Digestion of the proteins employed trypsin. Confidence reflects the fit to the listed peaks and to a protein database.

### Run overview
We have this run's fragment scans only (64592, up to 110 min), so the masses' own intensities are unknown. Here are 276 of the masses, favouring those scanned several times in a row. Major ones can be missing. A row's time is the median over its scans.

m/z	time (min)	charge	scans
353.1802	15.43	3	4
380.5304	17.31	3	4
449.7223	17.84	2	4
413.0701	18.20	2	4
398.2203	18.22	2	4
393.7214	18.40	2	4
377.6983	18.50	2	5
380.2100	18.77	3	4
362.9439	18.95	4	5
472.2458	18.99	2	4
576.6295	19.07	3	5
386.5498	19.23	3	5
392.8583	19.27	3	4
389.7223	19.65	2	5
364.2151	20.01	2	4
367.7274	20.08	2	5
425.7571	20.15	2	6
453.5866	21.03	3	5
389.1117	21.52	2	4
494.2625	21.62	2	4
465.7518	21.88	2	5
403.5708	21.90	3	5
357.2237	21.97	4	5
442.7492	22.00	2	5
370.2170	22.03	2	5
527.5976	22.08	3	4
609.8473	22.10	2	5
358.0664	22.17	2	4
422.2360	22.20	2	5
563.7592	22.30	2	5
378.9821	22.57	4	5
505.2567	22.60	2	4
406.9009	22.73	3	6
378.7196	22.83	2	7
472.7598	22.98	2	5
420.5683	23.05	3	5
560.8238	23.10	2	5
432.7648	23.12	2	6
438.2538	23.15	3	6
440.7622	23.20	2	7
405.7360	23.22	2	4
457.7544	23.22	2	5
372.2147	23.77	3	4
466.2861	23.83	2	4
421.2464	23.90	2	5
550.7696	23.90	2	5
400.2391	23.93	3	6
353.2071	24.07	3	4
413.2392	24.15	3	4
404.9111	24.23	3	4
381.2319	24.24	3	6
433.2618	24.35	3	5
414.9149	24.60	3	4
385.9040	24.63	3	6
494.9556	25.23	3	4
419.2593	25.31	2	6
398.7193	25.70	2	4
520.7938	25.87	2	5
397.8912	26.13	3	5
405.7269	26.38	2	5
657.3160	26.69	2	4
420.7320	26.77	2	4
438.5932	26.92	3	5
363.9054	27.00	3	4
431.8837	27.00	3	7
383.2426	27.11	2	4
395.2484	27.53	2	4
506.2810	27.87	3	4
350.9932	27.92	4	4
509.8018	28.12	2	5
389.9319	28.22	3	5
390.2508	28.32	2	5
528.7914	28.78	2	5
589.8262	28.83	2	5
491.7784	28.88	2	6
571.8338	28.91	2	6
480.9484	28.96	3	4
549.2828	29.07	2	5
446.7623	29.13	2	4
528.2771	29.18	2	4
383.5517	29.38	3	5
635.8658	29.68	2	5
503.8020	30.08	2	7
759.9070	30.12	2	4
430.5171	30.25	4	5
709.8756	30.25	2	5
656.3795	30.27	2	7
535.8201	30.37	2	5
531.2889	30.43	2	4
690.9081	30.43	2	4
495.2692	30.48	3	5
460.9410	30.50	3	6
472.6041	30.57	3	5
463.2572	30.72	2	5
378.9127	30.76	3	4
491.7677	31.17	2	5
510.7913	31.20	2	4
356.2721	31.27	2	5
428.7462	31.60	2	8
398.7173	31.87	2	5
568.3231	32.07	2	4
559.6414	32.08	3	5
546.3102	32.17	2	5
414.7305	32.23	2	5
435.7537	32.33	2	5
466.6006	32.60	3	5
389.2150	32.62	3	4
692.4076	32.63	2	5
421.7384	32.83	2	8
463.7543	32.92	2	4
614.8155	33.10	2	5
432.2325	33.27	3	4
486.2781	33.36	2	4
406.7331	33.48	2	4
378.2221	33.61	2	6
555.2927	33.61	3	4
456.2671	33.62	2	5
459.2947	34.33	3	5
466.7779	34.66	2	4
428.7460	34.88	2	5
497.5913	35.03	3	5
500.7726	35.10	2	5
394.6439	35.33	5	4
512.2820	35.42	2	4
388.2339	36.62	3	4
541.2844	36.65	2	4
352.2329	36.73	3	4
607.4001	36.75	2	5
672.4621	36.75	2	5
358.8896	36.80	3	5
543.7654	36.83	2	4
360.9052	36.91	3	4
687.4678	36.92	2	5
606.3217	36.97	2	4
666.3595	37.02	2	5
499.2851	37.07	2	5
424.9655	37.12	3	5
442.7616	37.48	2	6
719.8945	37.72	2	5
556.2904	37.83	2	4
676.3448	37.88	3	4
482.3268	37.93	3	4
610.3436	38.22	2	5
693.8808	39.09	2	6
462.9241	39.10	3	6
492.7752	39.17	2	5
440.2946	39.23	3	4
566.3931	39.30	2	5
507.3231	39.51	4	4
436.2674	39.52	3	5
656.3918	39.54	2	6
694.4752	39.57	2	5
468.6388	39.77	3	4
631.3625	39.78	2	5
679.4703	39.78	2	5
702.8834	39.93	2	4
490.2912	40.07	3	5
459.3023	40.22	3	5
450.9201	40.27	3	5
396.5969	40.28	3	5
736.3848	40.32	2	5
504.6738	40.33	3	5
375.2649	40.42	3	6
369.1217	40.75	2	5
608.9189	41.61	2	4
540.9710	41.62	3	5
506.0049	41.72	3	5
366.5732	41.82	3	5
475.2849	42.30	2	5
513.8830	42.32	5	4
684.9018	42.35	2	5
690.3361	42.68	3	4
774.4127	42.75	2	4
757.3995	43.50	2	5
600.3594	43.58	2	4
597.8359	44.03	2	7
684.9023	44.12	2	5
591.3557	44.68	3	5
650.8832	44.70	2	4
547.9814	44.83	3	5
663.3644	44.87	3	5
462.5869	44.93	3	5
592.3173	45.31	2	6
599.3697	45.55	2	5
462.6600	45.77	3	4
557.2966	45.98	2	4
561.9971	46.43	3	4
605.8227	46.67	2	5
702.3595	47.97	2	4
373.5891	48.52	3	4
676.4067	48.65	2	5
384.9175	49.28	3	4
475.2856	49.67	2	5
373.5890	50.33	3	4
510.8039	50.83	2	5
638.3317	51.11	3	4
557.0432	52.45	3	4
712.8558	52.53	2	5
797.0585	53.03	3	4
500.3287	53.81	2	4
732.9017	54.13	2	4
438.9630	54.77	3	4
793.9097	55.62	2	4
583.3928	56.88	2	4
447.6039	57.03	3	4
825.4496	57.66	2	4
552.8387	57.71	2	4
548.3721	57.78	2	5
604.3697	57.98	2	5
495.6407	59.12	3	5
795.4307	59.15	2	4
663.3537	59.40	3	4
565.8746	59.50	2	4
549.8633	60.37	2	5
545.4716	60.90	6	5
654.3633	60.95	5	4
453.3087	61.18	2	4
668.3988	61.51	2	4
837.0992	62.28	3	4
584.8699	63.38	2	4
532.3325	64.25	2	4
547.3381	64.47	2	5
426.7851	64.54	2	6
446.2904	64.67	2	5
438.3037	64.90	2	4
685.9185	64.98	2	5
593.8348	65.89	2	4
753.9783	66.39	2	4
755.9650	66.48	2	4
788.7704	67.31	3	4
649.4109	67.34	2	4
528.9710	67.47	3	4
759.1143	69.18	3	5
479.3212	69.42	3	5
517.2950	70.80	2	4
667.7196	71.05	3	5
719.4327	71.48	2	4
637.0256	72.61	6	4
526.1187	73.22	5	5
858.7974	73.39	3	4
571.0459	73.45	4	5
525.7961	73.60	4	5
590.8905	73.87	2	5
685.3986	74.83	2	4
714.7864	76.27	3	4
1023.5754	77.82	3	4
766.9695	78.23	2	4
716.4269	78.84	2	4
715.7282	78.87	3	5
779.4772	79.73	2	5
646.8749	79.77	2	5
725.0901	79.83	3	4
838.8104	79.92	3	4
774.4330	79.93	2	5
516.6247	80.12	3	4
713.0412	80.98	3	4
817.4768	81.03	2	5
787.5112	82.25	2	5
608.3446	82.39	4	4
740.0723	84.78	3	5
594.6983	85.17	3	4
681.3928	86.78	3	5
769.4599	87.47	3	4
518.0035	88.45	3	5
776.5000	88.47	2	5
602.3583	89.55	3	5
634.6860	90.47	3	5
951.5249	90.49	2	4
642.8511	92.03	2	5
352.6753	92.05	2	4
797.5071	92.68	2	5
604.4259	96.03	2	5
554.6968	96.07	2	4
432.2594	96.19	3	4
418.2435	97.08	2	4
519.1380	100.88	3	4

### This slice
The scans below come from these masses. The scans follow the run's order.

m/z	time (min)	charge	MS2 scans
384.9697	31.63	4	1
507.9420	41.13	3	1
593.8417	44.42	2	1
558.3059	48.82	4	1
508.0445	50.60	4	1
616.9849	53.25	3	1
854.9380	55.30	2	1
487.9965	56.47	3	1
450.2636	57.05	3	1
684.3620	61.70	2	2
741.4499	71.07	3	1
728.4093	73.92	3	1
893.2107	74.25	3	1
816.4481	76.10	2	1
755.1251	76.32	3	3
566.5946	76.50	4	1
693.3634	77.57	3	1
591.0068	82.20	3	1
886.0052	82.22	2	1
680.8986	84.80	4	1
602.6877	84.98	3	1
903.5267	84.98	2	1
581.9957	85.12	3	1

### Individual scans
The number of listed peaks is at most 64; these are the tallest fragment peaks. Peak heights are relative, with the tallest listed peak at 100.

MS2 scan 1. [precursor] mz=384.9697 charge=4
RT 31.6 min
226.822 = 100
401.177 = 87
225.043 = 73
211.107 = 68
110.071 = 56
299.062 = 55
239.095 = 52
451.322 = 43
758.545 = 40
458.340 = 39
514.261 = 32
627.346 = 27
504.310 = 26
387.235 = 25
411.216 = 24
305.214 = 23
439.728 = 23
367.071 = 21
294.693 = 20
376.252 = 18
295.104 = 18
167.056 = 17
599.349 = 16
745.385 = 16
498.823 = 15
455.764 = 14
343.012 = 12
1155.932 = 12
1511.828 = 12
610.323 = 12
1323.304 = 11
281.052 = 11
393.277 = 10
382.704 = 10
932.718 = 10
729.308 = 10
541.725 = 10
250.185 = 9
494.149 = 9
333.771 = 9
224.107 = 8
Candidate peptides:
  REDLLHGGAHK[TMTpro]: 0.99
Explained peaks: [(451.322, "y1"), (294.693, "y2++"), (387.235, "y5++"), (455.764, "y6++"), (401.177, "b3"), (514.261, "b4"), (627.346, "b5"), (382.704, "b6++"), (411.216, "b7++"), (439.728, "b8++"), (610.323, "b5-NH3"), (599.349, "a5"), (110.071, "immonium H"), (305.214, "tag ion")]

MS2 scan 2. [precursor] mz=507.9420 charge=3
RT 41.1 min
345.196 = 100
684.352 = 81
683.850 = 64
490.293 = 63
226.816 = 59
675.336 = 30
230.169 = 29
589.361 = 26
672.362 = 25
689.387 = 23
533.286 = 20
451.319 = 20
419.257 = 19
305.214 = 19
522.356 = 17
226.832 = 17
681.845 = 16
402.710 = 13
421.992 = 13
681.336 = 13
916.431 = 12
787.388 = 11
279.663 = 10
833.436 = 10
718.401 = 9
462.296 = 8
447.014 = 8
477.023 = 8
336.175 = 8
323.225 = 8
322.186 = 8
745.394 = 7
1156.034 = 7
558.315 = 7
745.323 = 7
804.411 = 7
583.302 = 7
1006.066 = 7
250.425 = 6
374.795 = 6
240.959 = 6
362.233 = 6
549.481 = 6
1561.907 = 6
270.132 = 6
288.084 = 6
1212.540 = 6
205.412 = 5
Candidate peptides:
  [TMTpro]-GGAVEDGGMLRR: 0.99
Explained peaks: [(689.387, "y6"), (345.196, "y6++"), (804.411, "y7"), (402.710, "y7++"), (362.233, "b1"), (419.257, "b2"), (490.293, "b3"), (589.361, "b4"), (718.401, "b5"), (833.436, "b6"), (558.315, "y4-NH3"), (279.663, "y4-NH3++"), (672.362, "y6-NH3"), (787.388, "y7-NH3"), (916.431, "y8-NH3"), (462.296, "a3"), (305.214, "tag ion")]

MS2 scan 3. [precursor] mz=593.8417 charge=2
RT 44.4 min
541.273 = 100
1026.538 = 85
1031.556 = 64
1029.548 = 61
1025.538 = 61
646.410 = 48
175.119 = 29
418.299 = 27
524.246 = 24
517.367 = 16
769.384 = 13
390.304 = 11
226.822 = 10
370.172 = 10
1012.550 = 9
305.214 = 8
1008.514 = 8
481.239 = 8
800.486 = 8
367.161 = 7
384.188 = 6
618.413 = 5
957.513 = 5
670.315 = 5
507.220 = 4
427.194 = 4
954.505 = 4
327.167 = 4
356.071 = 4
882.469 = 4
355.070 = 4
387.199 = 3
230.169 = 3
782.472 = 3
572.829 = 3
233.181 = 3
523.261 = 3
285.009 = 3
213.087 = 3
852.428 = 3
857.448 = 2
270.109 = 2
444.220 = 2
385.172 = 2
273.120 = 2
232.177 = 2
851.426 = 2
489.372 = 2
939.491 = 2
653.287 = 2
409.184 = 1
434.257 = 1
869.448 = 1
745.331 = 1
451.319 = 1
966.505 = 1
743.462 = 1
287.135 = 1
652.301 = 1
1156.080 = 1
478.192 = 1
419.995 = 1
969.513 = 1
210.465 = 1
Candidate peptides:
  [TMTpro]-IVEPGPDR: 0.99
Explained peaks: [(175.119, "y1"), (387.199, "y3"), (444.220, "y4"), (541.273, "y5"), (670.315, "y6"), (769.384, "y7"), (418.299, "b1"), (517.367, "b2"), (646.410, "b3"), (743.462, "b4"), (800.486, "b5"), (273.120, "y2-NH3"), (370.172, "y3-NH3"), (427.194, "y4-NH3"), (523.261, "y5-H2O"), (524.246, "y5-NH3"), (652.301, "y6-H2O"), (653.287, "y6-NH3"), (782.472, "b5-H2O"), (390.304, "a1"), (489.372, "a2"), (618.413, "a3"), (213.087, "PD internal"), (270.109, "GPD internal"), (367.161, "PGPD internal"), (305.214, "tag ion")]

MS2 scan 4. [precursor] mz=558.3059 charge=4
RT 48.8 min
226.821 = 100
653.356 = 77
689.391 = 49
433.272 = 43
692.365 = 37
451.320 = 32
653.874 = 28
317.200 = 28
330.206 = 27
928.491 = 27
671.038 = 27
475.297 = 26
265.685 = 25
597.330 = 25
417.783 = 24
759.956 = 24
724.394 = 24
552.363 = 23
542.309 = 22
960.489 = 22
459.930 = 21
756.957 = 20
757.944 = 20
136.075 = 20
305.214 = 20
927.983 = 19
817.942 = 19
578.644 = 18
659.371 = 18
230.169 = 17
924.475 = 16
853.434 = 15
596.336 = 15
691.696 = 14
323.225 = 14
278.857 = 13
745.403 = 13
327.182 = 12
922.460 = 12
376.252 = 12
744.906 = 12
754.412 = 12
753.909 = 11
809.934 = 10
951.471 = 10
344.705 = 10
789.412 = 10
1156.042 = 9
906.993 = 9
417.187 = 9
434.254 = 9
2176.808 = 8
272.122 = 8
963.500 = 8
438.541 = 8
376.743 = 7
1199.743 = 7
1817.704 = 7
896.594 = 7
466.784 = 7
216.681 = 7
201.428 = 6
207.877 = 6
Candidate peptides:
  [TMTpro]-AGYGAEAIEDDAK[TMTpro]RR: 0.99
Explained peaks: [(417.783, "y4++"), (278.857, "y4+++"), (475.297, "y5++"), (317.200, "y5+++"), (597.330, "y7++"), (653.874, "y8++"), (689.391, "y9++"), (459.930, "y9+++"), (753.909, "y10++"), (817.942, "y12++"), (927.983, "y14++"), (376.252, "b1"), (433.272, "b2"), (596.336, "b3"), (653.356, "b4"), (724.394, "b5"), (853.434, "b6"), (924.475, "b7"), (466.784, "y5-NH3++"), (744.906, "y10-H2O++"), (745.403, "y10-NH3++"), (272.122, "AEA internal"), (136.075, "immonium Y"), (305.214, "tag ion"), (754.412, "y10++ M+1"), (928.491, "y14++ M+1")]

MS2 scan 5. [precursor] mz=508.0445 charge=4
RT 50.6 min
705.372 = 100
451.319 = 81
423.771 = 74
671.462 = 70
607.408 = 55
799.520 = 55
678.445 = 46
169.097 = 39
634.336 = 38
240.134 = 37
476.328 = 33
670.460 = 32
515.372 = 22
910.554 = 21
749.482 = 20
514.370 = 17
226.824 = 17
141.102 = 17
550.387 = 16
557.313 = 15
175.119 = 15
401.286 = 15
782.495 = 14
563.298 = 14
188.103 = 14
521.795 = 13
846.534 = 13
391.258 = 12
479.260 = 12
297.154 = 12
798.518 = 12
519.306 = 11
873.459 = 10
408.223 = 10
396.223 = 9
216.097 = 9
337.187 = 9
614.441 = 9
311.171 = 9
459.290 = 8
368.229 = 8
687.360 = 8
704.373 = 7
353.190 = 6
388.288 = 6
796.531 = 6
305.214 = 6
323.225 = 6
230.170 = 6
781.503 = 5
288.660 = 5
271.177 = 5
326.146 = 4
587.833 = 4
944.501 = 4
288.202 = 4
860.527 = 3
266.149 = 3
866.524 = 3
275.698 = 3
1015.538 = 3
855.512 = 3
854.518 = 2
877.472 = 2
Candidate peptides:
  [TMTpro]-Q[Deamidated]EAAPAAAPAPAAGVK[TMTpro]: 0.98
Explained peaks: [(451.319, "y1"), (550.387, "y2"), (275.698, "y2++"), (607.408, "y3"), (678.445, "y4"), (749.482, "y5"), (846.534, "y6"), (423.771, "y6++"), (459.290, "y7++"), (563.298, "b2"), (634.336, "b3"), (705.372, "b4"), (873.459, "b6"), (944.501, "b7"), (1015.538, "b8"), (687.360, "b4-H2O"), (141.102, "AP-CO internal"), (169.097, "AP internal"), (240.134, "AAP internal"), (266.149, "PAP internal"), (297.154, "PAAG internal"), (311.171, "AAPA internal"), (337.187, "APAP internal"), (396.223, "PAAGV internal"), (408.223, "PAAAP internal"), (479.260, "PAAAPA internal"), (305.214, "tag ion")]

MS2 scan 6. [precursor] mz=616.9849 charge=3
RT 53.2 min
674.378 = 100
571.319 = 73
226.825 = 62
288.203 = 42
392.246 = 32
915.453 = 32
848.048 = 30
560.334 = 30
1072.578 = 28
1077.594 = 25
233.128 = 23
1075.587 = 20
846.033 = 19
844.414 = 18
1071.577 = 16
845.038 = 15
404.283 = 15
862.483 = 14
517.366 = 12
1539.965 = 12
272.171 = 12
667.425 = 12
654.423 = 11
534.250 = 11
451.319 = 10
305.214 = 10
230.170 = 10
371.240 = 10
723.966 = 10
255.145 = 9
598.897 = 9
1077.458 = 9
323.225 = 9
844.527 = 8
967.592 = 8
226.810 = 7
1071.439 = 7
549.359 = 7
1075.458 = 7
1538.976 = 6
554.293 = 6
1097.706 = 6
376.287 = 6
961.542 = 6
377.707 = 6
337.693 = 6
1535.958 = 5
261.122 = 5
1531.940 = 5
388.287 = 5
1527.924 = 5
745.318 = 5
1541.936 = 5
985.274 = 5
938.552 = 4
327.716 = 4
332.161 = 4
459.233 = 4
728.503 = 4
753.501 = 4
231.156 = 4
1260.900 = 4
Candidate peptides:
  [TMTpro]-SPANPYAGTDPADLR: 0.99
Explained peaks: [(288.203, "y2"), (571.319, "y5"), (844.414, "y8"), (915.453, "y9"), (392.246, "b1"), (560.334, "b3"), (674.378, "b4"), (554.293, "y5-NH3"), (332.161, "PYA internal"), (305.214, "tag ion")]

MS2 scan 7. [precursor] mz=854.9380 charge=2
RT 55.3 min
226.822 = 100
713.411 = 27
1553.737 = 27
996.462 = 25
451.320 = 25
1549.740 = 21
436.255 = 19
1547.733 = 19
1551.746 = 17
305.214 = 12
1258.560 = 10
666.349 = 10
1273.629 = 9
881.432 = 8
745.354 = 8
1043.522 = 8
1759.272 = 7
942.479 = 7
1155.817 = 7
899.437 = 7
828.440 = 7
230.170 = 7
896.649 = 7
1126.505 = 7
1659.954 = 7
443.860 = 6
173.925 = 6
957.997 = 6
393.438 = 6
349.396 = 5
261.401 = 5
Candidate peptides:
  [TMTpro]-MTETGGN[Deamidated]FDK[TMTpro]: 0.99
Explained peaks: [(451.320, "y1"), (713.411, "y3"), (828.440, "y4"), (942.479, "y6"), (1043.522, "y7"), (1273.629, "y9"), (436.255, "b1"), (666.349, "b3"), (881.432, "b6"), (996.462, "b7"), (1258.560, "b9"), (1126.505, "b8-NH3"), (305.214, "tag ion")]

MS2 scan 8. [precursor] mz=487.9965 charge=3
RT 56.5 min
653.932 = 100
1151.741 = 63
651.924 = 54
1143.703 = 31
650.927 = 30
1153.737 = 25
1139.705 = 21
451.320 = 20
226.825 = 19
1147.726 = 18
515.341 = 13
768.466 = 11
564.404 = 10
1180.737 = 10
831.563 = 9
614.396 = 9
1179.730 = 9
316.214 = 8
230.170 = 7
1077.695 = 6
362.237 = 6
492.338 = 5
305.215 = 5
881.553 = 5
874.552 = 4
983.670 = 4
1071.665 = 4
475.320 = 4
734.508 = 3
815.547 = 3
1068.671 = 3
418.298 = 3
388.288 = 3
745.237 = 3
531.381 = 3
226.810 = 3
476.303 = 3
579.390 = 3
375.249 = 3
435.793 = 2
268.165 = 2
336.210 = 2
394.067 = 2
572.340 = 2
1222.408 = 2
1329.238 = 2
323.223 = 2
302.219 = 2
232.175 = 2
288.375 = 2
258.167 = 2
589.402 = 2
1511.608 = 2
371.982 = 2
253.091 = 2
Candidate peptides:
  [TMTpro]-GLRPGLLK[TMTpro]: 0.90
Explained peaks: [(451.320, "y1"), (564.404, "y2"), (734.508, "y4"), (831.563, "y5"), (362.237, "b1"), (475.320, "b2"), (316.214, "b3++"), (614.396, "b3-NH3"), (768.466, "b5-NH3"), (881.553, "b6-NH3"), (305.215, "tag ion")]

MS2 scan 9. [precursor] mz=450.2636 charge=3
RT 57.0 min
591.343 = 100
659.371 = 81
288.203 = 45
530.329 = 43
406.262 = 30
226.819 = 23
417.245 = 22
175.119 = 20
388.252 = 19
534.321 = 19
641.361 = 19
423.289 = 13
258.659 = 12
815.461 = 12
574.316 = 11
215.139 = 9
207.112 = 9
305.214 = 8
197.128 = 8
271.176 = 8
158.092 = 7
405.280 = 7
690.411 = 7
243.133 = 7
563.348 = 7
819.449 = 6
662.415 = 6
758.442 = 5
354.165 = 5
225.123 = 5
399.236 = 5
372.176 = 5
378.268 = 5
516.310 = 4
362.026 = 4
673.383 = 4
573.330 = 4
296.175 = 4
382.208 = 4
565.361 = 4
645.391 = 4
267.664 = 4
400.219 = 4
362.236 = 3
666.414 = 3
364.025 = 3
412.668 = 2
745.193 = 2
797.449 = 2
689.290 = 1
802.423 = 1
Candidate peptides:
  [TMTpro]-TQGVELEIR: 0.99
Explained peaks: [(175.119, "y1"), (288.203, "y2"), (417.245, "y3"), (530.329, "y4"), (659.371, "y5"), (758.442, "y6"), (815.461, "y7"), (406.262, "b1"), (534.321, "b2"), (591.343, "b3"), (690.411, "b4"), (819.449, "b5"), (158.092, "y1-NH3"), (271.176, "y2-NH3"), (399.236, "y3-H2O"), (400.219, "y3-NH3"), (641.361, "y5-H2O"), (797.449, "y7-H2O"), (516.310, "b2-H2O"), (573.330, "b3-H2O"), (574.316, "b3-NH3"), (673.383, "b4-NH3"), (802.423, "b5-NH3"), (378.268, "a1"), (563.348, "a3"), (662.415, "a4"), (215.139, "EL-CO internal"), (225.123, "EL-H2O internal"), (243.133, "EL internal"), (354.165, "ELE-H2O internal"), (372.176, "ELE internal"), (305.214, "tag ion")]

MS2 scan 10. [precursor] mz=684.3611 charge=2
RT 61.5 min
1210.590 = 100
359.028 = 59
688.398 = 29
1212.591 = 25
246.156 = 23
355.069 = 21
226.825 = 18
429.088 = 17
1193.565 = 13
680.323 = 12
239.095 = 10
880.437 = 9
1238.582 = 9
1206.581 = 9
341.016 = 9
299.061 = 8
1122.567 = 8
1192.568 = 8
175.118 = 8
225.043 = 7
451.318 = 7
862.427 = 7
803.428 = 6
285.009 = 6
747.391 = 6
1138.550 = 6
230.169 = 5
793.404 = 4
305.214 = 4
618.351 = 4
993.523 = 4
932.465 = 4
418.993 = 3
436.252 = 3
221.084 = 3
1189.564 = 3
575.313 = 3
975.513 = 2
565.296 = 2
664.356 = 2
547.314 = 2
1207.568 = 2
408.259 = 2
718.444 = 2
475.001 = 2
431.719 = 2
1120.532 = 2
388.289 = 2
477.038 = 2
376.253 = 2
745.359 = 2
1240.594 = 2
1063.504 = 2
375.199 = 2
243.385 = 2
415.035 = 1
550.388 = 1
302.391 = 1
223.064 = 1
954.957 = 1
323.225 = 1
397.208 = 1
Candidate peptides:
  [TMTpro]-MQ[Deamidated]DLSLEAR: 0.99
Explained peaks: [(175.118, "y1"), (246.156, "y2"), (375.199, "y3"), (575.313, "y5"), (688.398, "y6"), (803.428, "y7"), (932.465, "y8"), (436.252, "b1"), (565.296, "b2"), (680.323, "b3"), (793.404, "b4"), (880.437, "b5"), (993.523, "b6"), (1122.567, "b7"), (862.427, "b5-H2O"), (975.513, "b6-H2O"), (408.259, "a1"), (305.214, "tag ion")]

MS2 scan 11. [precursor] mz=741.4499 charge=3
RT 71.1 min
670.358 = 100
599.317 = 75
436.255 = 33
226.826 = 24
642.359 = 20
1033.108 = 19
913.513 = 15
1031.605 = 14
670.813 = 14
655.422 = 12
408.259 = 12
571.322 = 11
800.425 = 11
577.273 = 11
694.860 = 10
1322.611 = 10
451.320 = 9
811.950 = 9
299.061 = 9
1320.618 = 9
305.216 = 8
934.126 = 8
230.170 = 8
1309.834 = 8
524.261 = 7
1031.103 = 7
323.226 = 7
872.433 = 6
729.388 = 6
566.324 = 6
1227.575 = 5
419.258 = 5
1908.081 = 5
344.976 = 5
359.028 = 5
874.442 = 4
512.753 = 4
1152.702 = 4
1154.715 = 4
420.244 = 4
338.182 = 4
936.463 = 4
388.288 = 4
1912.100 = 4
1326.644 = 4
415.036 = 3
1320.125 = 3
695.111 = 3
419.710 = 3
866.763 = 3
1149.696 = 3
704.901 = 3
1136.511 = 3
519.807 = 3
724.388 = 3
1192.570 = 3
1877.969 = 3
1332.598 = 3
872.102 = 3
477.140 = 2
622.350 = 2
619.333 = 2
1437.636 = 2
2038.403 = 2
Candidate peptides:
  [TMTpro]-NFYALPTEVK[TMTpro]K[TMTpro]: 0.90
Explained peaks: [(451.320, "y1"), (1309.834, "y6"), (655.422, "y6++"), (419.258, "b1"), (566.324, "b2"), (729.388, "b3"), (800.425, "b4"), (913.513, "b5"), (305.216, "tag ion")]

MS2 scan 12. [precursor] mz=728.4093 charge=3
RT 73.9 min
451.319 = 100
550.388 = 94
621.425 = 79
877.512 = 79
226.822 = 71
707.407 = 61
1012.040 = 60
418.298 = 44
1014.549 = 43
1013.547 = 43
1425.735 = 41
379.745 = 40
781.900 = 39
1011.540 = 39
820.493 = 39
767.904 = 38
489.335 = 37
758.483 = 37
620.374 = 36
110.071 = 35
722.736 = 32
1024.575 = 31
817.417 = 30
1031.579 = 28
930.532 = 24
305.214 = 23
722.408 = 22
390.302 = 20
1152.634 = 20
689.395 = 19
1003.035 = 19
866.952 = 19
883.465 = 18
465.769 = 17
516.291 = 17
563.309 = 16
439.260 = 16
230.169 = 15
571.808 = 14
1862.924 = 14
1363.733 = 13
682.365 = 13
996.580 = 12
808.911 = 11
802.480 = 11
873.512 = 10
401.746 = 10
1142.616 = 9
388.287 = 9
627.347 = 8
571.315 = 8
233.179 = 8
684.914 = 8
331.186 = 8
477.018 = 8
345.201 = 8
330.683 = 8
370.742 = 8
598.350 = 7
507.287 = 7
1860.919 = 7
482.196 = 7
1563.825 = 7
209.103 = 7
Candidate peptides:
  [TMTpro]-LAMSLGFQTGDHAVK[TMTpro]: 0.99
Explained peaks: [(451.319, "y1"), (550.388, "y2"), (621.425, "y3"), (758.483, "y4"), (379.745, "y4++"), (873.512, "y5"), (930.532, "y6"), (465.769, "y6++"), (1031.579, "y7"), (516.291, "y7++"), (1363.733, "y10"), (682.365, "y10++"), (883.465, "y14++"), (418.298, "b1"), (489.335, "b2"), (620.374, "b3"), (707.407, "b4"), (820.493, "b5"), (877.512, "b6"), (1024.575, "b7"), (1152.634, "b8"), (1425.735, "b11"), (781.900, "b12++"), (817.417, "b13++"), (866.952, "b14++"), (1014.549, "y7-NH3"), (507.287, "y7-H2O++"), (1142.616, "y8-NH3"), (571.315, "y8-H2O++"), (571.808, "y8-NH3++"), (689.395, "b4-H2O"), (802.480, "b5-H2O"), (808.911, "b13-NH3++"), (390.302, "a1"), (996.580, "a7"), (722.408, "precursor-H2O+++"), (722.736, "precursor-NH3+++"), (209.103, "HA internal"), (110.071, "immonium H"), (305.214, "tag ion")]

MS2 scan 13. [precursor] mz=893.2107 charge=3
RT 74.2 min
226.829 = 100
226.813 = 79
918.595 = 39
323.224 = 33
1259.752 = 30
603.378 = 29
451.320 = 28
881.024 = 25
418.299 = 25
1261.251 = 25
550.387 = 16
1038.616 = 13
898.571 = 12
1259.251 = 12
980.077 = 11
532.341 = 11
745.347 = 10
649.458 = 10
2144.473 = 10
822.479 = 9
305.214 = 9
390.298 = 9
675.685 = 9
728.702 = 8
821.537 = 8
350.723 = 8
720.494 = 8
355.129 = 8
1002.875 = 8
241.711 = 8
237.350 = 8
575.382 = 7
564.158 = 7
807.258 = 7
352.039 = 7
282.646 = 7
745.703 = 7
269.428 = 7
Candidate peptides: unknown

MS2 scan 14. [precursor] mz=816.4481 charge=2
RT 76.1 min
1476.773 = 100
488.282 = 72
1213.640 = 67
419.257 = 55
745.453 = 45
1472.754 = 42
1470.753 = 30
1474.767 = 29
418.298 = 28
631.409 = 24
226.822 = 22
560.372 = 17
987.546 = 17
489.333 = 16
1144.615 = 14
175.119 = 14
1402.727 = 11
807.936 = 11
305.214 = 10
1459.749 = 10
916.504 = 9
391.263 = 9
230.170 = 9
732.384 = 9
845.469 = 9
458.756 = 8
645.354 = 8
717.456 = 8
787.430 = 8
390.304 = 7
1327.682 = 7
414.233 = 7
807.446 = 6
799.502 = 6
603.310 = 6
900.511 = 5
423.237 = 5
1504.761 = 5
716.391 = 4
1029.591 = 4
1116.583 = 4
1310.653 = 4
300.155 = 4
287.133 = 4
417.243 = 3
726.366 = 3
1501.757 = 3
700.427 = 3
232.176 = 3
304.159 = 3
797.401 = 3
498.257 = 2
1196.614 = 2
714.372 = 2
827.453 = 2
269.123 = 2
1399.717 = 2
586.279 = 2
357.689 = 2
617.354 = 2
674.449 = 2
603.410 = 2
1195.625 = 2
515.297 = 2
Candidate peptides:
  [TMTpro]-NPESLALDAIER: 0.99
Explained peaks: [(175.119, "y1"), (304.159, "y2"), (417.243, "y3"), (488.282, "y4"), (603.310, "y5"), (716.391, "y6"), (787.430, "y7"), (900.511, "y8"), (987.546, "y9"), (1116.583, "y10"), (1213.640, "y11"), (419.257, "b1"), (645.354, "b3"), (732.384, "b4"), (845.469, "b5"), (916.504, "b6"), (1029.591, "b7"), (1144.615, "b8"), (287.133, "y2-NH3"), (586.279, "y5-NH3"), (1195.625, "y11-H2O"), (1196.614, "y11-NH3"), (714.372, "b4-H2O"), (827.453, "b5-H2O"), (391.263, "a1"), (617.354, "a3"), (807.446, "precursor-H2O++"), (807.936, "precursor-NH3++"), (300.155, "ALD internal"), (498.257, "PESLA internal"), (305.214, "tag ion")]

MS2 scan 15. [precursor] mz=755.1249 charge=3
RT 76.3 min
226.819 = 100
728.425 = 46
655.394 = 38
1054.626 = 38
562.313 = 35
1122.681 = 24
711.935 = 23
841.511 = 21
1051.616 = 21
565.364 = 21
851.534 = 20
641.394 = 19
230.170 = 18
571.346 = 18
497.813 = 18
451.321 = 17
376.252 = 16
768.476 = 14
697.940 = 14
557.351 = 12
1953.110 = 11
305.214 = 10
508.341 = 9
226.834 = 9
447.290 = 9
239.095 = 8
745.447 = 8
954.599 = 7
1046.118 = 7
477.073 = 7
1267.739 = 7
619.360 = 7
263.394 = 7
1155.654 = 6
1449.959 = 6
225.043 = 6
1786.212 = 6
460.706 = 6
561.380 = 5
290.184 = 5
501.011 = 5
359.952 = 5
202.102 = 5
Candidate peptides:
  [TMTpro]-AAN[Deamidated]K[TMTpro]FPAIIYGGK[TMTpro]: 0.99
Explained peaks: [(451.321, "y1"), (508.341, "y2"), (565.364, "y3"), (728.425, "y4"), (841.511, "y5"), (954.599, "y6"), (1122.681, "y8"), (851.534, "y10++"), (376.252, "b1"), (447.290, "b2"), (562.313, "b3"), (497.813, "b4++"), (571.346, "b5++"), (655.394, "b7++"), (711.935, "b8++"), (768.476, "b9++"), (305.214, "tag ion")]

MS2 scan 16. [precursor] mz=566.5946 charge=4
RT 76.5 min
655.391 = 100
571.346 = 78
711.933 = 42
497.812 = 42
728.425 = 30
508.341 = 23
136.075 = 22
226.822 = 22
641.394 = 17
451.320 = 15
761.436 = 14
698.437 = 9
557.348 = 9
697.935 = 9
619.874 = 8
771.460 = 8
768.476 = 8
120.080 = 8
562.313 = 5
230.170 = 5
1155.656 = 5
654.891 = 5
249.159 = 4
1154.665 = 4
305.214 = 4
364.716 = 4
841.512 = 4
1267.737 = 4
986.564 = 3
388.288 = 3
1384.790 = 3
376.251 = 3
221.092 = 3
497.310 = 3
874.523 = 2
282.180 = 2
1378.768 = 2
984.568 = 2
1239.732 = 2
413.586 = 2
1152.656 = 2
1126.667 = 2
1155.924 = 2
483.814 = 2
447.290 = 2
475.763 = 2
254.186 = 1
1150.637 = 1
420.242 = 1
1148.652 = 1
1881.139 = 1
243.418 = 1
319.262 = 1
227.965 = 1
Same neutral mass as scan 15, at another charge and at about the same time. The peaks in common include that scan's b5++, b7++, b8++, b9++, y1, y2, y4 and y5.
Candidate peptides:
  [TMTpro]-AAN[Deamidated]K[TMTpro]FPAIIYGGK[TMTpro]: 0.99
Explained peaks: [(451.320, "y1"), (508.341, "y2"), (728.425, "y4"), (364.716, "y4++"), (841.512, "y5"), (376.251, "b1"), (447.290, "b2"), (562.313, "b3"), (497.812, "b4++"), (571.346, "b5++"), (619.874, "b6++"), (655.391, "b7++"), (711.933, "b8++"), (768.476, "b9++"), (221.092, "YG internal"), (282.180, "PAI internal"), (120.080, "immonium F"), (136.075, "immonium Y"), (305.214, "tag ion")]

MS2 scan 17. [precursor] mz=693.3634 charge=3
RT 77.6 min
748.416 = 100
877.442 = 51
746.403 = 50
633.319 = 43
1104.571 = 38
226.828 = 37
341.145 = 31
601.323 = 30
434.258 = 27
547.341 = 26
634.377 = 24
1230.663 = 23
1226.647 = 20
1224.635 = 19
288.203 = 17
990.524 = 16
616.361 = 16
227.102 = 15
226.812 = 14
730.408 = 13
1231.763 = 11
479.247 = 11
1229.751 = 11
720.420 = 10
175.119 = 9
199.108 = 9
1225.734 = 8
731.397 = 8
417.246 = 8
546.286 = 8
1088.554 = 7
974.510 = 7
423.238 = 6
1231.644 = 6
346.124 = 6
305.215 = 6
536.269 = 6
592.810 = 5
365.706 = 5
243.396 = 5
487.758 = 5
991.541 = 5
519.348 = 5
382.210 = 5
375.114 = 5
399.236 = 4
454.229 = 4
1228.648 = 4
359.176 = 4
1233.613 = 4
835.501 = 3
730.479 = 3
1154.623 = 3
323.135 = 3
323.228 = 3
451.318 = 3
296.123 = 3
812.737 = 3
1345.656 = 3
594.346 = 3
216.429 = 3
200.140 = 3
Candidate peptides:
  [TMTpro]-EISNPENLMLSEELR: 0.99
Explained peaks: [(175.119, "y1"), (288.203, "y2"), (417.246, "y3"), (546.286, "y4"), (633.319, "y5"), (746.403, "y6"), (877.442, "y7"), (990.524, "y8"), (1104.571, "y9"), (1233.613, "y10"), (434.258, "b1"), (547.341, "b2"), (634.377, "b3"), (748.416, "b4"), (974.510, "b6"), (1088.554, "b7"), (399.236, "y3-H2O"), (616.361, "b3-H2O"), (730.408, "b4-H2O"), (519.348, "a2"), (720.420, "a4"), (199.108, "PE-CO internal"), (227.102, "PE internal"), (323.135, "NPE-H2O internal"), (341.145, "NPE internal"), (346.124, "SEE internal"), (359.176, "NLM internal"), (454.229, "PENL internal"), (305.215, "tag ion")]

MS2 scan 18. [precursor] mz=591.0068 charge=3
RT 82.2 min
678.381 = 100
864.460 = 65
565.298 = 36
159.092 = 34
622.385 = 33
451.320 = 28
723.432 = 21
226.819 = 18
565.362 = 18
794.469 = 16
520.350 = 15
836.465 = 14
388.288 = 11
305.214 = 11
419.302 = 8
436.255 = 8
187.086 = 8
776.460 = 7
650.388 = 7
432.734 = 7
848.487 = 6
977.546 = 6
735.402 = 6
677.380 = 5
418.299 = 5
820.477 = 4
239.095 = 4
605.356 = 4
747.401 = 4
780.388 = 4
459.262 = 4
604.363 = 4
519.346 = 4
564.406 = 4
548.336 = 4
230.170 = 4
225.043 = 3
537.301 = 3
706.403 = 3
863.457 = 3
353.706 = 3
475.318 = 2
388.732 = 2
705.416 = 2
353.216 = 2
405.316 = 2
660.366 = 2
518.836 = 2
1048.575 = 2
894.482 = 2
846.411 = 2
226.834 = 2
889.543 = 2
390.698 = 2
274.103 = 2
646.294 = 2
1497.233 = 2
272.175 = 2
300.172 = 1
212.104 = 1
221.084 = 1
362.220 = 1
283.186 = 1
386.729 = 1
Candidate peptides:
  [TMTpro]-MELWIATGNK[TMTpro]: 0.99
Explained peaks: [(451.320, "y1"), (565.362, "y2"), (283.186, "y2++"), (622.385, "y3"), (723.432, "y4"), (362.220, "y4++"), (794.469, "y5"), (436.255, "b1"), (565.298, "b2"), (678.381, "b3"), (864.460, "b4"), (977.546, "b5"), (1048.575, "b6"), (548.336, "y2-NH3"), (605.356, "y3-NH3"), (705.416, "y4-H2O"), (706.403, "y4-NH3"), (353.216, "y4-H2O++"), (353.706, "y4-NH3++"), (776.460, "y5-H2O"), (388.732, "y5-H2O++"), (889.543, "y6-H2O"), (660.366, "b3-H2O"), (537.301, "a2"), (650.388, "a3"), (836.465, "a4"), (272.175, "LW-CO internal"), (300.172, "LW internal"), (159.092, "immonium W"), (305.214, "tag ion")]

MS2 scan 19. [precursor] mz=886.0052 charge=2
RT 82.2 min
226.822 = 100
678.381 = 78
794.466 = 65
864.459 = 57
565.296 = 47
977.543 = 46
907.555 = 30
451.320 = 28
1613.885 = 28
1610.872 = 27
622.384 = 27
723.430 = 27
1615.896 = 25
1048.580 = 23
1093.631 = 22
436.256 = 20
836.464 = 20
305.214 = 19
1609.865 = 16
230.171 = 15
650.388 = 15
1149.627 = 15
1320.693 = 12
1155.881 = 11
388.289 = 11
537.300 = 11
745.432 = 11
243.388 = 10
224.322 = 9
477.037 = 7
The same neutral mass as scan 18, in a different charge state and at about the same time. The peaks in common include scan 18's b3, b4, b5, b6, y1, y3, y4 and y5.
Candidate peptides:
  [TMTpro]-MELWIATGNK[TMTpro]: 0.99
Explained peaks: [(451.320, "y1"), (622.384, "y3"), (723.430, "y4"), (794.466, "y5"), (907.555, "y6"), (1093.631, "y7"), (436.256, "b1"), (565.296, "b2"), (678.381, "b3"), (864.459, "b4"), (977.543, "b5"), (1048.580, "b6"), (1149.627, "b7"), (1320.693, "b9"), (537.300, "a2"), (650.388, "a3"), (836.464, "a4"), (305.214, "tag ion")]

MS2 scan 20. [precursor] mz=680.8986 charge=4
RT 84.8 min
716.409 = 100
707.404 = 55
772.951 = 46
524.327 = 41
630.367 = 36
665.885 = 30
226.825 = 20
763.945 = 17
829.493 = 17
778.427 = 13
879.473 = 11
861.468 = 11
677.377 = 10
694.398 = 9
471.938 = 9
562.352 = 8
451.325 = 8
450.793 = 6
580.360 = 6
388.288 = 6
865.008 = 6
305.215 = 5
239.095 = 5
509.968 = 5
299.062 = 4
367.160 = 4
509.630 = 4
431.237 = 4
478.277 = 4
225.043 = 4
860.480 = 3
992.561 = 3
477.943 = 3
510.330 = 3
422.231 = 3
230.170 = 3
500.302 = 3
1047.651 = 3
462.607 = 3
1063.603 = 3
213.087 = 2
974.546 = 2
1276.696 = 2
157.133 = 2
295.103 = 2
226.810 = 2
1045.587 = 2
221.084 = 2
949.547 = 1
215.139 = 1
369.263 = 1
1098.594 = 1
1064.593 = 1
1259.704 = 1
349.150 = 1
Candidate peptides:
  [TMTpro]-K[TMTpro]YFPDATILALTTN[Ammonia-loss]EK[TMTpro]: 0.70
Explained peaks: [(451.325, "y1"), (580.360, "y2"), (677.377, "y3"), (778.427, "y4"), (879.473, "y5"), (992.561, "y6"), (1063.603, "y7"), (369.263, "b1++"), (450.793, "b2++"), (1047.651, "b3"), (524.327, "b3++"), (630.367, "b5++"), (665.885, "b6++"), (716.409, "b7++"), (772.951, "b8++"), (829.493, "b9++"), (865.008, "b10++"), (562.352, "y2-H2O"), (861.468, "y5-H2O"), (431.237, "y5-H2O++"), (974.546, "y6-H2O"), (1045.587, "y7-H2O"), (707.404, "b7-H2O++"), (763.945, "b8-H2O++"), (213.087, "PD internal"), (215.139, "TI internal"), (305.215, "tag ion")]

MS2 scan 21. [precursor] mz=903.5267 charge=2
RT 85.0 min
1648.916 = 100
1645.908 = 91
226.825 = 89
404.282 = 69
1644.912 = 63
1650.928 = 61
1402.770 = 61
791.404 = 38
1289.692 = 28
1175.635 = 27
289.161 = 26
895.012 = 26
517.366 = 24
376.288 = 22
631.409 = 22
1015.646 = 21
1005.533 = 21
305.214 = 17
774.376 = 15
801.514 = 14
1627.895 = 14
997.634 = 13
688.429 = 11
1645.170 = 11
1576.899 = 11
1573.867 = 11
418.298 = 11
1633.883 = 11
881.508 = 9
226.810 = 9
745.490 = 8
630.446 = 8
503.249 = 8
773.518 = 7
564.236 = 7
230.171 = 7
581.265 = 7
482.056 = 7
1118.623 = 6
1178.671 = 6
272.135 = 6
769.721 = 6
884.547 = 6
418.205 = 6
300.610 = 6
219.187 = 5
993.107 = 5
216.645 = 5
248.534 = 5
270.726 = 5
Candidate peptides:
  [TMTpro]-VLNGITLPIYENR: 0.99
Explained peaks: [(289.161, "y2"), (418.205, "y3"), (581.265, "y4"), (791.404, "y6"), (1005.533, "y8"), (1118.623, "y9"), (1175.635, "y10"), (1289.692, "y11"), (1402.770, "y12"), (404.282, "b1"), (517.366, "b2"), (631.409, "b3"), (688.429, "b4"), (801.514, "b5"), (1015.646, "b7"), (272.135, "y2-NH3"), (564.236, "y4-NH3"), (774.376, "y6-NH3"), (884.547, "b6-H2O"), (997.634, "b7-H2O"), (376.288, "a1"), (773.518, "a5"), (895.012, "precursor-NH3++"), (503.249, "PIYE internal"), (305.214, "tag ion")]

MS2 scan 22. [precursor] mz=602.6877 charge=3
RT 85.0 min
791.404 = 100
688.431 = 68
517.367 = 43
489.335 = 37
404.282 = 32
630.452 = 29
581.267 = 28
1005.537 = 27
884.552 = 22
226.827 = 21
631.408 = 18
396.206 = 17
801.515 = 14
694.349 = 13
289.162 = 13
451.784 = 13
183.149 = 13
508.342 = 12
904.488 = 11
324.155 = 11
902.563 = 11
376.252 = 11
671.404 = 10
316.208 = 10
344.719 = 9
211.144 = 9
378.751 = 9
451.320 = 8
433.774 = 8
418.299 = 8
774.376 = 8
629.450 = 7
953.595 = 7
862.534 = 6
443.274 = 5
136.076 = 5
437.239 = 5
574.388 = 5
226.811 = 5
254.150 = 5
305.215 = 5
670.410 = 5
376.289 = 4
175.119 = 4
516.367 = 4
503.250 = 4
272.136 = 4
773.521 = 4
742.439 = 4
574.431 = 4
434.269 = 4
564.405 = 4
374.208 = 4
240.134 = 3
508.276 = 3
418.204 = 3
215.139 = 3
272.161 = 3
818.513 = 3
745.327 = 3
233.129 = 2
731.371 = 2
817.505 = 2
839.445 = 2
Same neutral mass as scan 21, in a different charge state and at about the same time. Recurring here: scan 21's b3, b4, b5, y2, y3, y4, y6 and y8.
Candidate peptides:
  [TMTpro]-VLNGITLPIYENR: 0.99
Explained peaks: [(175.119, "y1"), (289.162, "y2"), (418.204, "y3"), (581.267, "y4"), (694.349, "y5"), (791.404, "y6"), (396.206, "y6++"), (904.488, "y7"), (1005.537, "y8"), (404.282, "b1"), (517.367, "b2"), (631.408, "b3"), (688.431, "b4"), (801.515, "b5"), (902.563, "b6"), (272.136, "y2-NH3"), (774.376, "y6-NH3"), (671.404, "b4-NH3"), (884.552, "b6-H2O"), (376.289, "a1"), (773.521, "a5"), (183.149, "LP-CO internal"), (211.144, "LP internal"), (215.139, "IT internal"), (254.150, "GIT-H2O internal"), (272.161, "GIT internal"), (374.208, "PIY internal"), (503.250, "PIYE internal"), (136.076, "immonium Y"), (305.215, "tag ion")]

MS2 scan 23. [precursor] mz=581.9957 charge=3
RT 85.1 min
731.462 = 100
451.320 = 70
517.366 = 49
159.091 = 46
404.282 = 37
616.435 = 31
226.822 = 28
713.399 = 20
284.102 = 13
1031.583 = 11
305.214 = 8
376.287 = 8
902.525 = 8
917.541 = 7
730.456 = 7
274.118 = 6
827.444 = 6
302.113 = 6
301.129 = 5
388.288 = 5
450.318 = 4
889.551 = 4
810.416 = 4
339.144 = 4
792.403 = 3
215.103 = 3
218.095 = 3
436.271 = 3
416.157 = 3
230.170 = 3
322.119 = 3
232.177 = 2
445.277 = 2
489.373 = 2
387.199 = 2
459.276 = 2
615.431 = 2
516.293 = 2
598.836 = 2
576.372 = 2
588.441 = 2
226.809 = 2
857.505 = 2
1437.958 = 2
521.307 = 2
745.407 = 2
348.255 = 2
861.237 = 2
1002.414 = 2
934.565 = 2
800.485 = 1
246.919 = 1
Candidate peptides:
  [TMTpro]-VIVDWNMMK[TMTpro]: 0.99
Explained peaks: [(451.320, "y1"), (713.399, "y3"), (827.444, "y4"), (404.282, "b1"), (517.366, "b2"), (616.435, "b3"), (731.462, "b4"), (917.541, "b5"), (1031.583, "b6"), (810.416, "y4-NH3"), (376.287, "a1"), (489.373, "a2"), (588.441, "a3"), (889.551, "a5"), (215.103, "VD internal"), (274.118, "DW-CO internal"), (301.129, "WN internal"), (302.113, "DW internal"), (416.157, "DWN internal"), (159.091, "immonium W"), (305.214, "tag ion")]

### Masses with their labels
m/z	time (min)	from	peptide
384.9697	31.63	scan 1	REDLLHGGAHK[TMTpro]
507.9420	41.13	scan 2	[TMTpro]-GGAVEDGGMLRR
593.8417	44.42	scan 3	[TMTpro]-IVEPGPDR
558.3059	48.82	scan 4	[TMTpro]-AGYGAEAIEDDAK[TMTpro]RR
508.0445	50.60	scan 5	[TMTpro]-Q[Deamidated]EAAPAAAPAPAAGVK[TMTpro]
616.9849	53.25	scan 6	[TMTpro]-SPANPYAGTDPADLR
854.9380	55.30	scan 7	[TMTpro]-MTETGGN[Deamidated]FDK[TMTpro]
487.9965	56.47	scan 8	[TMTpro]-GLRPGLLK[TMTpro]
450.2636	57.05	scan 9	[TMTpro]-TQGVELEIR
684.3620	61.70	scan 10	[TMTpro]-MQ[Deamidated]DLSLEAR
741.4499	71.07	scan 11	[TMTpro]-NFYALPTEVK[TMTpro]K[TMTpro]
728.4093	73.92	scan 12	[TMTpro]-LAMSLGFQTGDHAVK[TMTpro]
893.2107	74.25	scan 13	unlabelled
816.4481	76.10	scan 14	[TMTpro]-NPESLALDAIER
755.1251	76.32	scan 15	[TMTpro]-AAN[Deamidated]K[TMTpro]FPAIIYGGK[TMTpro]
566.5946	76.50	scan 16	[TMTpro]-AAN[Deamidated]K[TMTpro]FPAIIYGGK[TMTpro]
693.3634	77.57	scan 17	[TMTpro]-EISNPENLMLSEELR
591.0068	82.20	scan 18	[TMTpro]-MELWIATGNK[TMTpro]
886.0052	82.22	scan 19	[TMTpro]-MELWIATGNK[TMTpro]
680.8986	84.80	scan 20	[TMTpro]-K[TMTpro]YFPDATILALTTN[Ammonia-loss]EK[TMTpro] (uncertain)
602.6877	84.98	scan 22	[TMTpro]-VLNGITLPIYENR
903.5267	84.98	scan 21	[TMTpro]-VLNGITLPIYENR
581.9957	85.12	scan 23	[TMTpro]-VIVDWNMMK[TMTpro]